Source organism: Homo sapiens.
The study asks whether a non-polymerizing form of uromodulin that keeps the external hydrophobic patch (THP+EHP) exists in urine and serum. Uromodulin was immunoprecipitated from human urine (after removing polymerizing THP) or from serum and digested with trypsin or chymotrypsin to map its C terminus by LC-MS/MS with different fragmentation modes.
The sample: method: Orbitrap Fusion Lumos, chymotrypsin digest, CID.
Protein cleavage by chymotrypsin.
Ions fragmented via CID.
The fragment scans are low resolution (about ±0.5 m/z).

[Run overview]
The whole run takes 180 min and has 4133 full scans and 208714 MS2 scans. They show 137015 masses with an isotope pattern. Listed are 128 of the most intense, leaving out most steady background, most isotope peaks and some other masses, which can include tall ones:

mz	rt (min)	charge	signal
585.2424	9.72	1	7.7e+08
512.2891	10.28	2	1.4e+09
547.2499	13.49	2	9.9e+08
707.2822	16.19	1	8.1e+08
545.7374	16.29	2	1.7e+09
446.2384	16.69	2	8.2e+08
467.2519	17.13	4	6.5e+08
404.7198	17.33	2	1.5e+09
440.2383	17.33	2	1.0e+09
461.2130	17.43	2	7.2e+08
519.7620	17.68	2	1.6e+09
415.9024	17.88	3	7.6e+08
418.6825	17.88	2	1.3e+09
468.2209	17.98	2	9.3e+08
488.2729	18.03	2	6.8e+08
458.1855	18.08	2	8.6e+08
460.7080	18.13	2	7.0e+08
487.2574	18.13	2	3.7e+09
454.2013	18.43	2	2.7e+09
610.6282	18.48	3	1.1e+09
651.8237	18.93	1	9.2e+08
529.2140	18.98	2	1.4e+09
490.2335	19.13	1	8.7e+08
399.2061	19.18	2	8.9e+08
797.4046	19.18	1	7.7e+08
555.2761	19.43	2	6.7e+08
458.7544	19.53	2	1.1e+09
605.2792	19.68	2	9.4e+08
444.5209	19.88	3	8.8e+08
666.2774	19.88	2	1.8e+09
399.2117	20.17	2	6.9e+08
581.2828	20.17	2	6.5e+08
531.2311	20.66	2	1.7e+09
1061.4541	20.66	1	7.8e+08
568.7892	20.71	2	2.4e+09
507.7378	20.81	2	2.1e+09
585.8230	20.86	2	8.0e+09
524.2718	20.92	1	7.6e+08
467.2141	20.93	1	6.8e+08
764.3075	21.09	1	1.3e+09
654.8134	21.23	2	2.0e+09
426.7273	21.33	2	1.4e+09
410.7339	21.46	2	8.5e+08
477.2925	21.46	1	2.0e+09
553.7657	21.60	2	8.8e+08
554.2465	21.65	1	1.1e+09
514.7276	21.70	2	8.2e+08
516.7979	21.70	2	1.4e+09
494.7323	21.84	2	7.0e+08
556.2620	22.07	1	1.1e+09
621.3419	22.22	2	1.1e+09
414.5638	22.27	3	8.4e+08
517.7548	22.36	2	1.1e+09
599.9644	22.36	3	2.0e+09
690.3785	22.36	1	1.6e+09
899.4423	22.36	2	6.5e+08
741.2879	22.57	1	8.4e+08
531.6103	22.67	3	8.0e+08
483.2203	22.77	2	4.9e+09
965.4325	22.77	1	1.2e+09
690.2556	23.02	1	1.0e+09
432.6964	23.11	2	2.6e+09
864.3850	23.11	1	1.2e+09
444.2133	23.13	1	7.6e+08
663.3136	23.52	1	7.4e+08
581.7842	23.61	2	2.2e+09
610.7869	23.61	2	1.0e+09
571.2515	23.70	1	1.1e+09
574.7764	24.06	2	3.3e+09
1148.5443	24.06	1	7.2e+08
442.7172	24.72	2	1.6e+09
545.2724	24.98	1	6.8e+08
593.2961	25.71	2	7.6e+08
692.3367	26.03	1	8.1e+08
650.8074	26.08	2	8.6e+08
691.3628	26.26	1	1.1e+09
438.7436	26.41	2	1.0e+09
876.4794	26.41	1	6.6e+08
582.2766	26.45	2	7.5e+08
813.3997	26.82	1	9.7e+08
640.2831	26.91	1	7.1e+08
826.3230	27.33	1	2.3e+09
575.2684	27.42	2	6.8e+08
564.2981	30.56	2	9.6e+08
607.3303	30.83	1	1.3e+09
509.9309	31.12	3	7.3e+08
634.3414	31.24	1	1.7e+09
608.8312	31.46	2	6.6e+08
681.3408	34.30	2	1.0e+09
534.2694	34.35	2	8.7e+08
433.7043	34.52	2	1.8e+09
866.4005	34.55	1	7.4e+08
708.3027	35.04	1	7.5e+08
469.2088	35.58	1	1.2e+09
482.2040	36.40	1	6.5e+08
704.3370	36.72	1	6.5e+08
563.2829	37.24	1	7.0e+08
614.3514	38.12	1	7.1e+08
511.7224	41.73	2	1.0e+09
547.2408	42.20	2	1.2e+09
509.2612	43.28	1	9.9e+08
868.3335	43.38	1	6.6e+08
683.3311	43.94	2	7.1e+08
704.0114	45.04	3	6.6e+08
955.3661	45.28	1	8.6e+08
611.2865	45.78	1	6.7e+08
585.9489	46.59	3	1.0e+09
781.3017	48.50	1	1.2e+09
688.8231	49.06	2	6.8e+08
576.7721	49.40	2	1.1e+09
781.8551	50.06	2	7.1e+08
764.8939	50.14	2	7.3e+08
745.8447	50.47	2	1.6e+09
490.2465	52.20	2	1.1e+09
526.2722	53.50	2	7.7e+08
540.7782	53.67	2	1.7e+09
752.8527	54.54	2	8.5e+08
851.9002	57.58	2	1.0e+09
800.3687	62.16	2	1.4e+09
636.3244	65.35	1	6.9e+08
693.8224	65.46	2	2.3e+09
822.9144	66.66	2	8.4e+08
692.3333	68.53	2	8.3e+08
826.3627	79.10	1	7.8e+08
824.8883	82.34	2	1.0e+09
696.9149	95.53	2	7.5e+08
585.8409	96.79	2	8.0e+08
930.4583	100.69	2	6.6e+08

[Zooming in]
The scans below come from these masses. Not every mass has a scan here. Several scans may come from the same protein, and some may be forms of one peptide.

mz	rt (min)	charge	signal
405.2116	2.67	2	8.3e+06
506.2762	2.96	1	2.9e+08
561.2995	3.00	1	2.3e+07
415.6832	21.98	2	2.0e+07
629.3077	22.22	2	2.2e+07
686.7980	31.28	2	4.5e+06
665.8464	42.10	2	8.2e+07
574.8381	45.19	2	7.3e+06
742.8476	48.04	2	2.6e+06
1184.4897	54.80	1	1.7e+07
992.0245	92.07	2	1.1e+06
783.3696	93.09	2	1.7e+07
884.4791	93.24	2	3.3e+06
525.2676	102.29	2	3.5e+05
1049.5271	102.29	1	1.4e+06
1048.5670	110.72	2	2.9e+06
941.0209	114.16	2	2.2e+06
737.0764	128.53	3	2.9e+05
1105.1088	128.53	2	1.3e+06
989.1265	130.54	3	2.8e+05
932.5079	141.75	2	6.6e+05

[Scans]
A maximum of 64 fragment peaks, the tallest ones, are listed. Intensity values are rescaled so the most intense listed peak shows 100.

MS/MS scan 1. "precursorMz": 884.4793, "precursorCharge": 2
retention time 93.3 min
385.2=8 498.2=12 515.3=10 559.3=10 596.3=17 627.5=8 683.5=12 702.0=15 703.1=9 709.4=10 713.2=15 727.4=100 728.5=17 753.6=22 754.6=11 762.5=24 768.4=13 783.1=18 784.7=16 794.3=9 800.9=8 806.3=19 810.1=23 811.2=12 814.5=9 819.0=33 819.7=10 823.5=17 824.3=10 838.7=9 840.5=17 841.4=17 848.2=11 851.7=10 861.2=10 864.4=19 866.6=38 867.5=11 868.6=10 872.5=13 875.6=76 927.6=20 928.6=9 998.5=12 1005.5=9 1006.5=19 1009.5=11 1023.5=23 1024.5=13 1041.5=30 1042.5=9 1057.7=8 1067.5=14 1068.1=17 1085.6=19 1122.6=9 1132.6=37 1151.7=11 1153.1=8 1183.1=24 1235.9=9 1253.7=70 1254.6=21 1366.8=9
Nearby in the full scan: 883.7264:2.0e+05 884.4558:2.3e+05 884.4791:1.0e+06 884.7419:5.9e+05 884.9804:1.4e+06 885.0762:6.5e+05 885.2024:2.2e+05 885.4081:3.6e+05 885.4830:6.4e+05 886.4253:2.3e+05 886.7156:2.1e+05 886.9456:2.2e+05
Interpreted peaks: 559.3 y5; 727.4 y7 +PA; 840.5 y8 +L; 927.6 y9 +S; 998.5 y10 +A; 1085.6 y11 +S; 1253.7 y13 +PA; 627.5 y13^2; 1366.8 y14 +L; 515.3 b5; 841.4 b9; 1041.5 b11 +SL; 819.0 b17^2; 709.4 y7-H2O; 385.2 b4-NH3; 498.2 b5-NH3; 1023.5 b11-H2O; 875.6 p-H2O^2; 728.5 y7 13C; 928.6 y9 13C; 1042.5 b11 13C; 1254.6 y13 13C
Possible peptides:
- QASDLPASASLPAKADLL (99%)

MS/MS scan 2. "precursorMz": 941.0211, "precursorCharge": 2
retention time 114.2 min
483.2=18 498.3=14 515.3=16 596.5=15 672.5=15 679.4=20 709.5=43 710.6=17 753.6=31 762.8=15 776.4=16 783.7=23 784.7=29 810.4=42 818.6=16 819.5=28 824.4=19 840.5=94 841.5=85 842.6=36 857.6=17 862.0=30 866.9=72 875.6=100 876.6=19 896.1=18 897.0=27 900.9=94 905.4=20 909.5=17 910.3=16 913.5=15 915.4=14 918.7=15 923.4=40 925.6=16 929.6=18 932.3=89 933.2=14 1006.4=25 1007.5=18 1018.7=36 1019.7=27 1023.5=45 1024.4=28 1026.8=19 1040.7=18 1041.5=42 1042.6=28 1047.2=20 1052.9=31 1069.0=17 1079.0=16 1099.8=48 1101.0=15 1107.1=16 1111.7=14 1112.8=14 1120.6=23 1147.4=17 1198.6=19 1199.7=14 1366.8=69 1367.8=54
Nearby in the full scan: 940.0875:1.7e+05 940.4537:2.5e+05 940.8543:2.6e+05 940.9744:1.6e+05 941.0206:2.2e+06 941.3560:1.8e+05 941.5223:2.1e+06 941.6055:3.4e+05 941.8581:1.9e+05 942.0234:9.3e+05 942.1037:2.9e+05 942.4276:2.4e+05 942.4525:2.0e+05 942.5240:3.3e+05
Relative to scan 1, this peptide measures about 113.08 Da heavier. Shared peaks include scan 1's b5 and b11. Moved by the same mass, divided by the ion's charge: scan 1's b17^2 to 875.6 (b18^2 here), y5 to 672.5 (y6 here), y7 to 840.5 (y8 here), y9 to 1040.7 (y10 here), y10 to 1111.7 (y11 here).
Interpreted peaks: 672.5 y6; 840.5 y8 +PA; 1040.7 y10 +SL; 1111.7 y11 +A; 1198.6 y12 +S; 1366.8 y14 +PA; 515.3 b5; 1041.5 b11; 875.6 b18^2; 498.3 b5-NH3; 824.4 b9-NH3; 1120.6 b12-H2O; 1023.5 b11-H2O or y10-NH3; 932.3 p-H2O^2; 1042.6 b11 13C; 1199.7 y12 13C; 1367.8 y14 13C
Possible peptides:
- QASDLPASASLPAKADLLL (99%)

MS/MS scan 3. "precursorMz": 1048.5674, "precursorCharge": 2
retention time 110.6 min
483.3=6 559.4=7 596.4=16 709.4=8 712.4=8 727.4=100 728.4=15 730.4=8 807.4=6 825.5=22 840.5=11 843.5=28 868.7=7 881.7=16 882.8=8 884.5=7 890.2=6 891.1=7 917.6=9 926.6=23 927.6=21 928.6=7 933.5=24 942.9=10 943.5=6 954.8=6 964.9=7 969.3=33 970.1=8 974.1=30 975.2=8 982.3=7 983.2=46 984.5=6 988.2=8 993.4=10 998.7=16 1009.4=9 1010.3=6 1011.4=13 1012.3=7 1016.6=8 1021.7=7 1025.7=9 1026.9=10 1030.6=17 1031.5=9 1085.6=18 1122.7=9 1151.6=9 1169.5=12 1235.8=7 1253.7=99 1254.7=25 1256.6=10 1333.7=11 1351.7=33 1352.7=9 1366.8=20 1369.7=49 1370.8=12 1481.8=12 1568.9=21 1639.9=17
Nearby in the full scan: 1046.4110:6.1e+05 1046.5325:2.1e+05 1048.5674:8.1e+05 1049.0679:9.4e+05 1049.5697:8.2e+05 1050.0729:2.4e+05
Compared with scan 1, this peptide measures about 328.18 Da heavier. Recurring here: scan 1's y5, y7, y8, y9, y10, y11, y13 and y14. Shifted by that mass, divided by the ion's charge: scan 1's b5 to 843.5 (b9 here), b9 to 1169.5 (b13 here), b11 to 1369.7 (b15 here), b17^2 to 983.2 (b21^2 here).
Interpreted peaks: 559.4 y5; 727.4 y7 +PA; 840.5 y8 +L; 927.6 y9 +S; 998.7 y10 +A; 1085.6 y11 +S; 1253.7 y13 +PA; 1366.8 y14 +L; 1481.8 y15 +D; 1568.9 y16 +S; 1639.9 y17 +A; 884.5 y18^2 +Q; 969.3 y20^2 +GL; 730.4 b8; 843.5 b9 +L; 1011.4 b11 +PA; 1169.5 b13 +SA; 1256.6 b14 +S; 1369.7 b15 +L; 926.6 b20^2; 983.2 b21^2 +L; 709.4 y7-H2O; 1235.8 y13-H2O; 712.4 b8-H2O; 825.5 b9-H2O; 993.4 b11-H2O; 1151.6 b13-H2O; 1351.7 b15-H2O; 728.4 y7 13C; 928.6 y9 13C; 1012.3 b11 13C; 1254.7 y13 13C; 1370.8 b15 13C
Possible peptides:
- SAGLQASDLPASASLPAKADLL (99%)

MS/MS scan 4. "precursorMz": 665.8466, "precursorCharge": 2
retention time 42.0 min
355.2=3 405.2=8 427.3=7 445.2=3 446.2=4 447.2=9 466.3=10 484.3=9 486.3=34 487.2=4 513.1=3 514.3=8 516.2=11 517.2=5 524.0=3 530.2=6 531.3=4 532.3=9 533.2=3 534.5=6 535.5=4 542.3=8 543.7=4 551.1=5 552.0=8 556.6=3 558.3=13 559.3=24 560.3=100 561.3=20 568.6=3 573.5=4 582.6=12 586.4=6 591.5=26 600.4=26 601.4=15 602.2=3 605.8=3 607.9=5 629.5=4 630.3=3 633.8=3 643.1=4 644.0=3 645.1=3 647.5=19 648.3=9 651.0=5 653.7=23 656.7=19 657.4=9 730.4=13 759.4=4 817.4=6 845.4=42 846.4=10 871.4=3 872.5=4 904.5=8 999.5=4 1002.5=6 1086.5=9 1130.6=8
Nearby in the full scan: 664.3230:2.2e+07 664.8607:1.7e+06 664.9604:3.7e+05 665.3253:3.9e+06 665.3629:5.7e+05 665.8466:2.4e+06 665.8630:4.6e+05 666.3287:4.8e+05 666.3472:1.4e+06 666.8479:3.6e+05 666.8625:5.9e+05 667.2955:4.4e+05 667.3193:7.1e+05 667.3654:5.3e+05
Interpreted peaks: 486.3 y5; 1002.5 y10; 1130.6 y11 +K; 514.3 b5; 845.4 b8 +SED; 999.5 b10 +PG; 1086.5 b11 +S; 600.4 b12^2 +L; 601.4 y6 or b6; 730.4 y7 or b7; 656.7 p-H2O^2; 487.2 y5 13C; 846.4 b8 13C
Possible peptides:
- TVKGQSEDPGSLL (99%)

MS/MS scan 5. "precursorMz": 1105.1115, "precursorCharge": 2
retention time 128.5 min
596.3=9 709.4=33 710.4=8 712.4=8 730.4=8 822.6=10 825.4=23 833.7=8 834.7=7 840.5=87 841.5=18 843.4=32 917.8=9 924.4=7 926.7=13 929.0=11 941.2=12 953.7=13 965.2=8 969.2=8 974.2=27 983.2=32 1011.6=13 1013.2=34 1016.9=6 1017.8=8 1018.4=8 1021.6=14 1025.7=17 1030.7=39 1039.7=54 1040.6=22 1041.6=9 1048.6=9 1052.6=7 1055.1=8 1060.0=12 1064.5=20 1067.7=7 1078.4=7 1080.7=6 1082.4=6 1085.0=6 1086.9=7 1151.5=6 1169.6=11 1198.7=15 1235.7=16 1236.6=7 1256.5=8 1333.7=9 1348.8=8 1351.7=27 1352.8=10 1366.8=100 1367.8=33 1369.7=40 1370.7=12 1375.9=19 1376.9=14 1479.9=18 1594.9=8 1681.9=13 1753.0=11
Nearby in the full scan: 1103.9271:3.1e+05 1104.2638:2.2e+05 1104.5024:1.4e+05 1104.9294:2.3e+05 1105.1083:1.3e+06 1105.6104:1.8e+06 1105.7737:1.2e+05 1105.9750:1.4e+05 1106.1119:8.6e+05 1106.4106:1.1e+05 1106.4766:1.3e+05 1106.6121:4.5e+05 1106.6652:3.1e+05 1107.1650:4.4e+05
Relative to scan 3, this peptide measures about 113.09 Da heavier. Shared peaks include scan 3's b8, b9, b11, b13, b14, b15, b20^2 and b21^2. Shifted by that mass: scan 3's y7 to 840.5 (y8 here), y8 to 953.7 (y9 here), y9 to 1040.6 (y10 here), y11 to 1198.7 (y12 here), y13 to 1366.8 (y14 here).
Interpreted peaks: 840.5 y8; 953.7 y9 +L; 1040.6 y10 +S; 1198.7 y12 +SA; 1366.8 y14 +PA; 1479.9 y15 +L; 1594.9 y16 +D; 1681.9 y17 +S; 1753.0 y18 +A; 941.2 y19^2 +Q; 730.4 b8; 843.4 b9 +L; 1011.6 b11 +PA; 1169.6 b13 +SA; 1256.5 b14 +S; 1369.7 b15 +L; 926.7 b20^2; 983.2 b21^2 +L; 1039.7 b22^2 +L; 822.6 y8-H2O; 1348.8 y14-H2O; 1052.6 y22-H2O^2; 712.4 b8-H2O; 825.4 b9-H2O; 1080.7 b12-H2O; 1151.5 b13-H2O; 1351.7 b15-H2O; 1041.6 y10 13C; 1352.8 b15-H2O 13C; 1367.8 y14 13C; 1370.7 b15 13C
Possible peptides:
- SAGLQASDLPASASLPAKADLLL (99%)

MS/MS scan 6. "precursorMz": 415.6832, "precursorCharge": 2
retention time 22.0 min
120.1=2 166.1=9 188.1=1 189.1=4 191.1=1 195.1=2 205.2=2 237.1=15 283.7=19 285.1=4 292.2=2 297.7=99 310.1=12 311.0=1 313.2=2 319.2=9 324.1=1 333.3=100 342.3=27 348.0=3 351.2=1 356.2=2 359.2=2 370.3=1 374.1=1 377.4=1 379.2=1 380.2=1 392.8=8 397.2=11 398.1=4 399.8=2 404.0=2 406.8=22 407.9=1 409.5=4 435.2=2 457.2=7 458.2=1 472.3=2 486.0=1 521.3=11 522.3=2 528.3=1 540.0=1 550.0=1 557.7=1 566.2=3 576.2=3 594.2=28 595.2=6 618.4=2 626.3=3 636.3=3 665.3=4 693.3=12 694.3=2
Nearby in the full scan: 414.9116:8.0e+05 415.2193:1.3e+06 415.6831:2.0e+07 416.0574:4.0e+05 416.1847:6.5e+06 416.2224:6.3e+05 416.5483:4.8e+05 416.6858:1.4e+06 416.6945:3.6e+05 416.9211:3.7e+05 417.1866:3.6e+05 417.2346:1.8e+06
Interpreted peaks: 166.1 y1 +F; 237.1 y2 +A; 521.3 y4 +FH; 636.3 y5 +D; 693.3 y6 +G; 195.1 b2 +HG; 310.1 b3 +D; 457.2 b4 +F; 594.2 b5 +H; 297.7 b5^2; 665.3 b6 +A; 333.3 b6^2; 356.2 y3-H2O; 292.2 b3-H2O; 576.2 b5-H2O; 406.8 p-H2O^2; 120.1 Imm-F; 458.2 b4 13C; 522.3 y4 13C; 595.2 b5 13C; 694.3 y6 13C
Possible peptides:
- HGDFHAF (99%)

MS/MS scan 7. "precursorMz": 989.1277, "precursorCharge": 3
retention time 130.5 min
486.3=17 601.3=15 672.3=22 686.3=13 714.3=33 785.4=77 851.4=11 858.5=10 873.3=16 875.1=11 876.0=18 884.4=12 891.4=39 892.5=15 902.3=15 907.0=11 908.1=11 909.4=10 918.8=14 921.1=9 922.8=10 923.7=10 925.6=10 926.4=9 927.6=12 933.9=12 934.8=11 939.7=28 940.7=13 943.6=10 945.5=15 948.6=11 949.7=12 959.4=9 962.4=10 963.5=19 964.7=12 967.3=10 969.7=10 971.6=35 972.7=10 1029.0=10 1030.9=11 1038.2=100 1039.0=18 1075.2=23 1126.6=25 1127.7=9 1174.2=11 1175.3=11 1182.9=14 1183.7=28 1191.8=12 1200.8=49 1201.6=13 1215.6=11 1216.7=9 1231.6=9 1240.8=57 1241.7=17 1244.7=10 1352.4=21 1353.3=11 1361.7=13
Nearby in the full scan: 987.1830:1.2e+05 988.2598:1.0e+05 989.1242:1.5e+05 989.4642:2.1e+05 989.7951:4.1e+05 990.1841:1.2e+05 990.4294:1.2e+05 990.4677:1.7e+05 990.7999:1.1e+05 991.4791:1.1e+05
Interpreted peaks: 486.3 y5; 601.3 y6 +D; 945.5 y9 +QSE; 876.0 y17^2; 925.6 y18^2 +V; 1038.2 y21^2 +PGA; 1200.8 y24^2 +PDI; 891.4 b8; 1215.6 b12; 1075.2 b21^2; 1240.8 b24^2 +SED; 873.3 b8-H2O; 1174.2 b23-H2O^2; 892.5 b8 13C; 1216.7 b12 13C
Possible peptides:
- DESSFPDIPGAVSAN[Deamidated]M[Oxidation]TVKGQSEDPGSLL (80%)

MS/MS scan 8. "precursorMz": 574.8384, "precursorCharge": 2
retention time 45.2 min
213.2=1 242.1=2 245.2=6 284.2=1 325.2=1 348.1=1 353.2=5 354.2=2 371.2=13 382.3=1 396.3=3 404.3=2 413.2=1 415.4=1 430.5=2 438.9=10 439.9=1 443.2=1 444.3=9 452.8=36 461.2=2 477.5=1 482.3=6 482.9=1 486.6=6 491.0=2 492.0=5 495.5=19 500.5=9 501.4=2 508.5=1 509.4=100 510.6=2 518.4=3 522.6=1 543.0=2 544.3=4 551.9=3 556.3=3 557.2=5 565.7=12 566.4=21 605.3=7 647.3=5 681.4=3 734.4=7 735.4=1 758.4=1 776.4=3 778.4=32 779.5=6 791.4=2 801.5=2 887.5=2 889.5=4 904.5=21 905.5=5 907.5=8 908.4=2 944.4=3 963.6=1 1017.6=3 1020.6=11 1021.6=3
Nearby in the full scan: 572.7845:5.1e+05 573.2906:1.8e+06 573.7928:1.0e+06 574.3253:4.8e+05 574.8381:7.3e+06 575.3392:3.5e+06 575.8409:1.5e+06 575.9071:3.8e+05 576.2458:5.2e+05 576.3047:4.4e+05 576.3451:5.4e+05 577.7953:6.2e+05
Interpreted peaks: 245.2 y2 +LL; 544.3 y5 +EGL; 681.4 y6 +H; 778.4 y7 +P; 907.5 y8 +E; 1020.6 y9 +L; 371.2 b3 +KLE; 605.3 b5 +PH; 734.4 b6 +E; 904.5 b8 +GL; 452.8 b8^2; 1017.6 b9 +L; 509.4 b9^2; 889.5 y8-H2O; 353.2 b3-H2O; 565.7 p-H2O^2; 735.4 b6 13C; 779.5 y7 13C; 905.5 b8 13C; 908.4 y8 13C; 1021.6 y9 13C
Possible peptides:
- KLEPHEGLLL (99%)

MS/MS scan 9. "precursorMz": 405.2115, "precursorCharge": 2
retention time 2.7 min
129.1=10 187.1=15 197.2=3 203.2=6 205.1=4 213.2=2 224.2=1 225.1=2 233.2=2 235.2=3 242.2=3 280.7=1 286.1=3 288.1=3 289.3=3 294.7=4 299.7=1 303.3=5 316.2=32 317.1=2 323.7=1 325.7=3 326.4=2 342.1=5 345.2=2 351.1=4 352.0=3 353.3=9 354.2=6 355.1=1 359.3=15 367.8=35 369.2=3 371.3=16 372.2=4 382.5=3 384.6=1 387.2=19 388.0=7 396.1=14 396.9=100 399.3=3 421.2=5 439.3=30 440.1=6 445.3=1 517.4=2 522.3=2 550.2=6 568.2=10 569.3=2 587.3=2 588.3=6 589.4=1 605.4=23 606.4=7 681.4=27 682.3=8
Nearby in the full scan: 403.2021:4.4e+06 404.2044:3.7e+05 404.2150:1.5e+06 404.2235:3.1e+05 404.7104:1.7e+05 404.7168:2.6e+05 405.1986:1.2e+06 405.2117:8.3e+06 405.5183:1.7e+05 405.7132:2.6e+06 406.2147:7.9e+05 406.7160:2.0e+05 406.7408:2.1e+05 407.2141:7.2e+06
Against scan 8, this peptide measures about 339.25 Da lighter. Shared peaks include scan 8's b3 and b5. Shifted by that mass: that scan's y5 to 205.1 (y2 here), y6 to 342.1 (y3 here), y7 to 439.3 (y4 here), y8 to 568.2 (y5 here), y9 to 681.4 (y6 here).
Interpreted peaks: 205.1 y2 +EG; 342.1 y3 +H; 439.3 y4 +P; 568.2 y5 +E; 681.4 y6 +L; 242.2 b2 +KL; 371.3 b3 +E; 605.4 b5 +PH; 367.8 b6^2 +E; 187.1 y2-H2O; 421.2 y4-H2O; 550.2 y5-H2O; 225.1 b2-NH3; 353.3 b3-H2O; 588.3 b5-NH3; 396.1 p-H2O^2; 372.2 b3 13C; 440.1 y4 13C; 569.3 y5 13C; 589.4 b5-NH3 13C; 606.4 b5 13C; 682.3 y6 13C
Possible peptides:
- KLEPHEG (99%)

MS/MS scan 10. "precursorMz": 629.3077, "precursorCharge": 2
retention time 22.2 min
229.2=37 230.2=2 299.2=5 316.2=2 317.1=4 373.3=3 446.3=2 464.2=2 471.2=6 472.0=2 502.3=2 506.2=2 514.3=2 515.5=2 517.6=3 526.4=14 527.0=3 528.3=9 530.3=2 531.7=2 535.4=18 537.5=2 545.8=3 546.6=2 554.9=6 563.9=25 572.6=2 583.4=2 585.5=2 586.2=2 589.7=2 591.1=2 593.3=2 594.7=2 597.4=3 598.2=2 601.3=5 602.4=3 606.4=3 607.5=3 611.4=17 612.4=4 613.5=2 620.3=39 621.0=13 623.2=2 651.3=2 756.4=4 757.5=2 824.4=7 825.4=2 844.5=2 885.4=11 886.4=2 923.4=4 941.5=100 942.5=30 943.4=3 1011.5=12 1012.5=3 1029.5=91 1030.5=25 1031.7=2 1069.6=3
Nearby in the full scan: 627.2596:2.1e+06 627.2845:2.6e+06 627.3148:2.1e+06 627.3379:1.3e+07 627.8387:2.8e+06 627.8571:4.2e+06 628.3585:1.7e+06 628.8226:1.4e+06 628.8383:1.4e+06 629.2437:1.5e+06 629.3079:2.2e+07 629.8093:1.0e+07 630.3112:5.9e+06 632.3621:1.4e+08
Interpreted peaks: 229.2 y2 +PL; 316.2 y3 +S; 373.3 y4 +G; 502.3 y5 +E; 844.5 y8 +GRE; 941.5 y9 +P; 1069.6 y10 +Q; 535.4 y10^2; 317.1 b3 +STQ; 471.2 b5 +PG; 756.4 b7 +RE; 885.4 b8 +E; 942.5 b9 +G; 1029.5 b10 +S; 563.9 b11^2 +P; 923.4 y9-H2O; 526.4 y10-H2O^2; 299.2 b3-H2O; 1011.5 b10-H2O; 620.3 p-H2O^2; 757.5 b7 13C; 886.4 b8 13C; 943.4 b9 13C; 1030.5 b10 13C
Possible peptides:
- STQPGREEGSPL (99%)

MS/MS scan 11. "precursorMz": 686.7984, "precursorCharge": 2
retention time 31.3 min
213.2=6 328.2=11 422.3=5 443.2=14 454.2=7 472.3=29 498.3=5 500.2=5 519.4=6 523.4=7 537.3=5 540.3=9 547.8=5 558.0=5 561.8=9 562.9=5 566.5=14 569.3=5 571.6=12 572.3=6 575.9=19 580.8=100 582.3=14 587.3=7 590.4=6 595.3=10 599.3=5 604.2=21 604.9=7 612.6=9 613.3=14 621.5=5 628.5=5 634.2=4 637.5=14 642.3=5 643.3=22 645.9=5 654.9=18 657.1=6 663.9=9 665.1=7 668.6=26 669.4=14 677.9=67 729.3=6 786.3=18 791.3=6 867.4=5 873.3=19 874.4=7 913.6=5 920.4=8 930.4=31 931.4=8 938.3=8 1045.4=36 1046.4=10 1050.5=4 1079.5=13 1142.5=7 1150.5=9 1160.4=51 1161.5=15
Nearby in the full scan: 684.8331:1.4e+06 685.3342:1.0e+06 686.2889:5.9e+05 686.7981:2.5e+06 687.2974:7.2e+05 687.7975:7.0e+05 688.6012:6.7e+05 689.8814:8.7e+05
Interpreted peaks: 422.3 y4; 582.3 y5 +C[Carbamidomethyl]; 729.3 y6 +M[Oxidation]; 786.3 y7 +G; 873.3 y8 +S; 930.4 y9 +G; 1045.4 y10 +N[Deamidated]; 523.4 y10^2; 1160.4 y11 +D; 580.8 y11^2; 637.5 y12^2 +I; 213.2 b2 +VI; 328.2 b3 +D; 443.2 b4 +N[Deamidated]; 500.2 b5 +G; 587.3 b6 +S; 791.3 b8 +GM[Oxidation]; 1079.5 b10 +C[Carbamidomethyl]K; 540.3 b10^2; 1150.5 b11 +A; 575.9 b11^2; 604.2 b12^2 +G; 1142.5 y11-H2O; 569.3 b6-H2O; 472.3 a5; 677.9 p-H2O^2; 874.4 y8 13C; 931.4 y9 13C; 1046.4 y10 13C; 1161.5 y11 13C
Possible peptides:
- VIDN[Deamidated]GSGM[Oxidation]C[Carbamidomethyl]KAGF (99%)

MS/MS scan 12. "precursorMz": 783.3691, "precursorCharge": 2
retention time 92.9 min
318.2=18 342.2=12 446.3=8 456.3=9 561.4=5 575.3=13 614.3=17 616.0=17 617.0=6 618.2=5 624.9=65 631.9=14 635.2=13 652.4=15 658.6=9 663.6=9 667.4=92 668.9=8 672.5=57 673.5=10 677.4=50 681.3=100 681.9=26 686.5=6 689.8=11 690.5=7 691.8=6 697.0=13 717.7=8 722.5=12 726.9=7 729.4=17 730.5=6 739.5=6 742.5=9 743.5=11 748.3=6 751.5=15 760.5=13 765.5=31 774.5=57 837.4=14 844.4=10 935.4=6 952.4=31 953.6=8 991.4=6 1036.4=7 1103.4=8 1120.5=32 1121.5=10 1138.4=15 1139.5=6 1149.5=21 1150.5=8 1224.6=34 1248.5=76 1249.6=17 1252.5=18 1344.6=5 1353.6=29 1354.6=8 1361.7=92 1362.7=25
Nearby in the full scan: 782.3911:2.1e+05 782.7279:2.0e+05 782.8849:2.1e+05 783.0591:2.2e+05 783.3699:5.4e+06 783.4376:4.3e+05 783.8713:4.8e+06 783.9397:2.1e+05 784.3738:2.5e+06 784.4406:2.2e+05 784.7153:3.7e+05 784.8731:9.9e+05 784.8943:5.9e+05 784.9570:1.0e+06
Interpreted peaks: 318.2 y2 +IW; 446.3 y3 +K; 575.3 y4 +E; 722.5 y5 +M[Oxidation]; 837.4 y6 +D; 952.4 y7 +D; 1138.4 y8 +W; 1252.5 y9 +N; 1353.6 y10 +T; 677.4 y10^2; 726.9 y11^2 +V; 614.3 b5; 729.4 b6 +D; 844.4 b7 +D; 991.4 b8 +M[Oxidation]; 1120.5 b9 +E; 1248.5 b10 +K; 624.9 b10^2; 1361.7 b11 +I; 681.3 b11^2; 935.4 y7-NH3; 1103.4 b9-NH3; 1344.6 b11-NH3; 774.5 p-H2O^2; 730.5 b6 13C; 953.6 y7 13C; 1139.5 y8 13C; 1249.6 b10 13C; 1354.6 y10 13C; 1362.7 b11 13C
Possible peptides:
- IVTNWDDM[Oxidation]EKIW (99%)

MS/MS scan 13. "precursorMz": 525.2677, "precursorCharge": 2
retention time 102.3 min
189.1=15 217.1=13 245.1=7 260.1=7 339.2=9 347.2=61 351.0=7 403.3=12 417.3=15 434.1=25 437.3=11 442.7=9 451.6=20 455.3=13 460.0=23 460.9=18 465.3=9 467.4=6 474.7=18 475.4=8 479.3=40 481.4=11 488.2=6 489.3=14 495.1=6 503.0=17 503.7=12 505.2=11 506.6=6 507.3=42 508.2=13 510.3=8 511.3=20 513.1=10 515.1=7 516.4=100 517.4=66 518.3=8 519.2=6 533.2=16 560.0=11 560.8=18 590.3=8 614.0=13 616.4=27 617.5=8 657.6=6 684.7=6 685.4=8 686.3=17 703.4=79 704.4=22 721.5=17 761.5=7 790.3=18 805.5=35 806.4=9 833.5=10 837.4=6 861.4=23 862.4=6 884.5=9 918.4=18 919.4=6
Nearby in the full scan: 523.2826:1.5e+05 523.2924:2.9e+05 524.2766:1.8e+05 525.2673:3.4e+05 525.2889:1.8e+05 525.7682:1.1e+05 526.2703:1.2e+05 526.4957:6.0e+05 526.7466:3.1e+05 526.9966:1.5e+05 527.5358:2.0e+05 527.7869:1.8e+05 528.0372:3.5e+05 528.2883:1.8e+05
Interpreted peaks: 189.1 y2 +GL; 260.1 y3 +A; 347.2 y4 +S; 616.4 y7 +VGL; 434.1 b4; 533.2 b5 +V; 590.3 b6 +G; 703.4 b7 +L; 790.3 b8 +S; 861.4 b9 +A; 918.4 b10 +G; 245.1 b2-NH3; 515.1 b5-H2O; 685.4 b7-H2O; 686.3 b7-NH3; 505.2 a5; 516.4 p-H2O^2; 617.5 y7 13C; 704.4 b7 13C; 862.4 b9 13C; 919.4 b10 13C
Possible peptides:
- NFGDVGLSAGL (99%)

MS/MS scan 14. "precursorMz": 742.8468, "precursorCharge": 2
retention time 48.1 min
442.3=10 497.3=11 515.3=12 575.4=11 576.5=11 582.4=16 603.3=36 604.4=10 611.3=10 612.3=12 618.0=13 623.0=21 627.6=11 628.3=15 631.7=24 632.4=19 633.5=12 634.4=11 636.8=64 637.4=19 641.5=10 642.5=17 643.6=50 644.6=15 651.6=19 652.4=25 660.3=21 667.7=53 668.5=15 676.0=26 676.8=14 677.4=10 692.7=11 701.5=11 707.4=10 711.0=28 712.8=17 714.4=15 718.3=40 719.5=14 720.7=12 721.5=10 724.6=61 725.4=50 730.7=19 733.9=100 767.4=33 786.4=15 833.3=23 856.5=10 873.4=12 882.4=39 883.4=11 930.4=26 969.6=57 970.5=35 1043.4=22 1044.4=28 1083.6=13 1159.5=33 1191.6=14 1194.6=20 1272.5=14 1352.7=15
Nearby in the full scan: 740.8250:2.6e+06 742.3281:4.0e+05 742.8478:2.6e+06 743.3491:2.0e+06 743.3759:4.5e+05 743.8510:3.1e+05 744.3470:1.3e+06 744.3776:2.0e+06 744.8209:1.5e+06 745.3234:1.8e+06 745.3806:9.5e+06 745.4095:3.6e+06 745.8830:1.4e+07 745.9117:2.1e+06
Compared with scan 11, this peptide measures about 112.10 Da heavier. Recurring here: that scan's y5, y7, y8 and y9. Shifted by that mass, divided by the ion's charge: scan 11's b5 to 612.3 (b6 here), b10 to 1191.6 (b11 here), y11 to 1272.5 (y12 here), y11^2 to 636.8 (y12^2 here).
Interpreted peaks: 582.4 y5; 786.4 y7 +GM[Oxidation]; 873.4 y8 +S; 930.4 y9 +G; 1044.4 y10 +N; 1159.5 y11 +D; 1272.5 y12 +I; 636.8 y12^2; 612.3 b6; 1191.6 b11; 733.9 p-H2O^2
Possible peptides:
- LVIDNGSGM[Oxidation]C[Carbamidomethyl]KAGF (99%)

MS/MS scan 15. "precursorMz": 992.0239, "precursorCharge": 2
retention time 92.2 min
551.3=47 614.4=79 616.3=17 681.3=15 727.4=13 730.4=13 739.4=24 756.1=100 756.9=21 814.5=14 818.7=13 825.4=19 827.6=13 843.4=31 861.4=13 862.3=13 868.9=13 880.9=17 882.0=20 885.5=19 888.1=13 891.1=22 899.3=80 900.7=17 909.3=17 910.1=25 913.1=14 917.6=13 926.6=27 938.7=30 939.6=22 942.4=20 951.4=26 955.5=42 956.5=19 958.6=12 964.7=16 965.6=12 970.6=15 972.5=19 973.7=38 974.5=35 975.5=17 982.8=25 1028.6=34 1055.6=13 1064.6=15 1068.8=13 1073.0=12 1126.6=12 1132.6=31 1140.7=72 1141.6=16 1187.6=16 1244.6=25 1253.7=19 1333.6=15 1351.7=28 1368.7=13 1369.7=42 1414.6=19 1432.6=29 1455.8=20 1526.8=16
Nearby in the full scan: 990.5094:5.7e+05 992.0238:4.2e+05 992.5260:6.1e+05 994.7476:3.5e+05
Relative to scan 3, the neutral mass is about 113.09 Da lighter. Shared peaks include scan 3's b8, b9 and b15. Shifted by that mass: that scan's y7 to 614.4 (y6 here), y8 to 727.4 (y7 here), y9 to 814.5 (y8 here), y10 to 885.5 (y9 here), y11 to 972.5 (y10 here).
Interpreted peaks: 614.4 y6; 727.4 y7 +L; 814.5 y8 +S; 885.5 y9 +A; 972.5 y10 +S; 1140.7 y12 +PA; 1253.7 y13 +L; 1368.7 y14 +D; 1455.8 y15 +S; 1526.8 y16 +A; 913.1 y19^2 +GLQ; 730.4 b8; 843.4 b9 +L; 1369.7 b15; 825.4 b9-H2O; 1351.7 b15-H2O or y14-NH3; 1141.6 y12 13C
Possible peptides:
- SAGLQASDLPASASLPAKADL (99%)

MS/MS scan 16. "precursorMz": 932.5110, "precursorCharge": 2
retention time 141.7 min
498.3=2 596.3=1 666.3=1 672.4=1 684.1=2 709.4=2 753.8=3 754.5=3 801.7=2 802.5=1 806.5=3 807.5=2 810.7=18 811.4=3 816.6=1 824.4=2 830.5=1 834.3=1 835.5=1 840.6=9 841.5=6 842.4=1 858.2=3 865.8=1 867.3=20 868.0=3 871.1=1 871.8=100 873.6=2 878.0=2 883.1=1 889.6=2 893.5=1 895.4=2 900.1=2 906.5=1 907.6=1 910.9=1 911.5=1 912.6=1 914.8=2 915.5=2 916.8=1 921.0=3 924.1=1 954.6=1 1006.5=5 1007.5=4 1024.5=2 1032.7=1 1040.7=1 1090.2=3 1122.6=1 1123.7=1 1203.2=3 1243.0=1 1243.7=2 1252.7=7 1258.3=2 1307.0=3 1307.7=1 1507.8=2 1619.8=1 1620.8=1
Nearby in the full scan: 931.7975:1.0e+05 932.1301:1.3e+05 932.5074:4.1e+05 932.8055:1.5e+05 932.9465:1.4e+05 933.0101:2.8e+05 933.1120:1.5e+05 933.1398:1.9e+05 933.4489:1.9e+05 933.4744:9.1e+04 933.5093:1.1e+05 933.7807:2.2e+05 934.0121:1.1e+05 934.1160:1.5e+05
Relative to scan 2, this peptide measures about 17.02 Da lighter. Shared peaks include scan 2's y8. Moved by the same mass, divided by the ion's charge: scan 2's b5 to 498.3, b18^2 to 867.3.
Interpreted peaks: 840.6 y8; 498.3 b5; 810.7 b17^2; 867.3 b18^2 +L; 1252.7 y13-NH3; 806.5 b9-H2O; 1006.5 b11-H2O
Possible peptides:
- [Gln->pyro-Glu]-QASDLPASASLPAKADLLL (99%)

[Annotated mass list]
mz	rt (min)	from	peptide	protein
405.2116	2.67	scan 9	KLEPHEG	SLC3A2
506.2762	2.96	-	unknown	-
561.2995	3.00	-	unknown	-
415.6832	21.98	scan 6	HGDFHAF	SLC3A2 (or a close relative)
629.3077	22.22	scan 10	STQPGREEGSPL	SLC3A2
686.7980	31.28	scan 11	VIDN[Deamidated]GSGM[Oxidation]C[Carbamidomethyl]KAGF	ACTG1 (or a close relative)
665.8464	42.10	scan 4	TVKGQSEDPGSLL	SLC3A2
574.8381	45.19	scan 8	KLEPHEGLLL	SLC3A2
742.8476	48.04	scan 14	LVIDNGSGM[Oxidation]C[Carbamidomethyl]KAGF	ACTG1 (or a close relative)
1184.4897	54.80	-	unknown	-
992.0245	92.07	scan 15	SAGLQASDLPASASLPAKADL	SLC3A2
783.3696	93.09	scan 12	IVTNWDDM[Oxidation]EKIW	ACTG1 (or a close relative)
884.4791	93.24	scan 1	QASDLPASASLPAKADLL	SLC3A2
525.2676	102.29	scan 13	NFGDVGLSAGL	SLC3A2
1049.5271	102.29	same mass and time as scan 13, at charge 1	NFGDVGLSAGL	SLC3A2
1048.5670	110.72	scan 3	SAGLQASDLPASASLPAKADLL	SLC3A2
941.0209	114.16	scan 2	QASDLPASASLPAKADLLL	SLC3A2
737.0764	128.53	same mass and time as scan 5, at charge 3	SAGLQASDLPASASLPAKADLLL	SLC3A2
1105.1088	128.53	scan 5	SAGLQASDLPASASLPAKADLLL	SLC3A2
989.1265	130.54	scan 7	DESSFPDIPGAVSAN[Deamidated]M[Oxidation]TVKGQSEDPGSLL (uncertain)	SLC3A2, if the peptide is right
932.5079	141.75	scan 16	[Gln->pyro-Glu]-QASDLPASASLPAKADLLL	SLC3A2

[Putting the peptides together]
- Scans 1, 2, 3, 4, 5, 6, 8, 9, 10, 13, 15 and 16: 11 peptides of Amino acid transporter heavy chain SLC3A2 (SLC3A2, P08195). These scans cover residues 508-520, 538-544, 568-609 and 615-624 of its 630 residues. 1 of the peptides could also come from a close relative. Scan 7 may belong here too.
- Scans 11, 12 and 14: 3 peptides of Actin, cytoplasmic 2 (ACTG1, P63261). These scans cover residues 8-21 and 75-86 of its 375 residues. Each could also come from a close relative.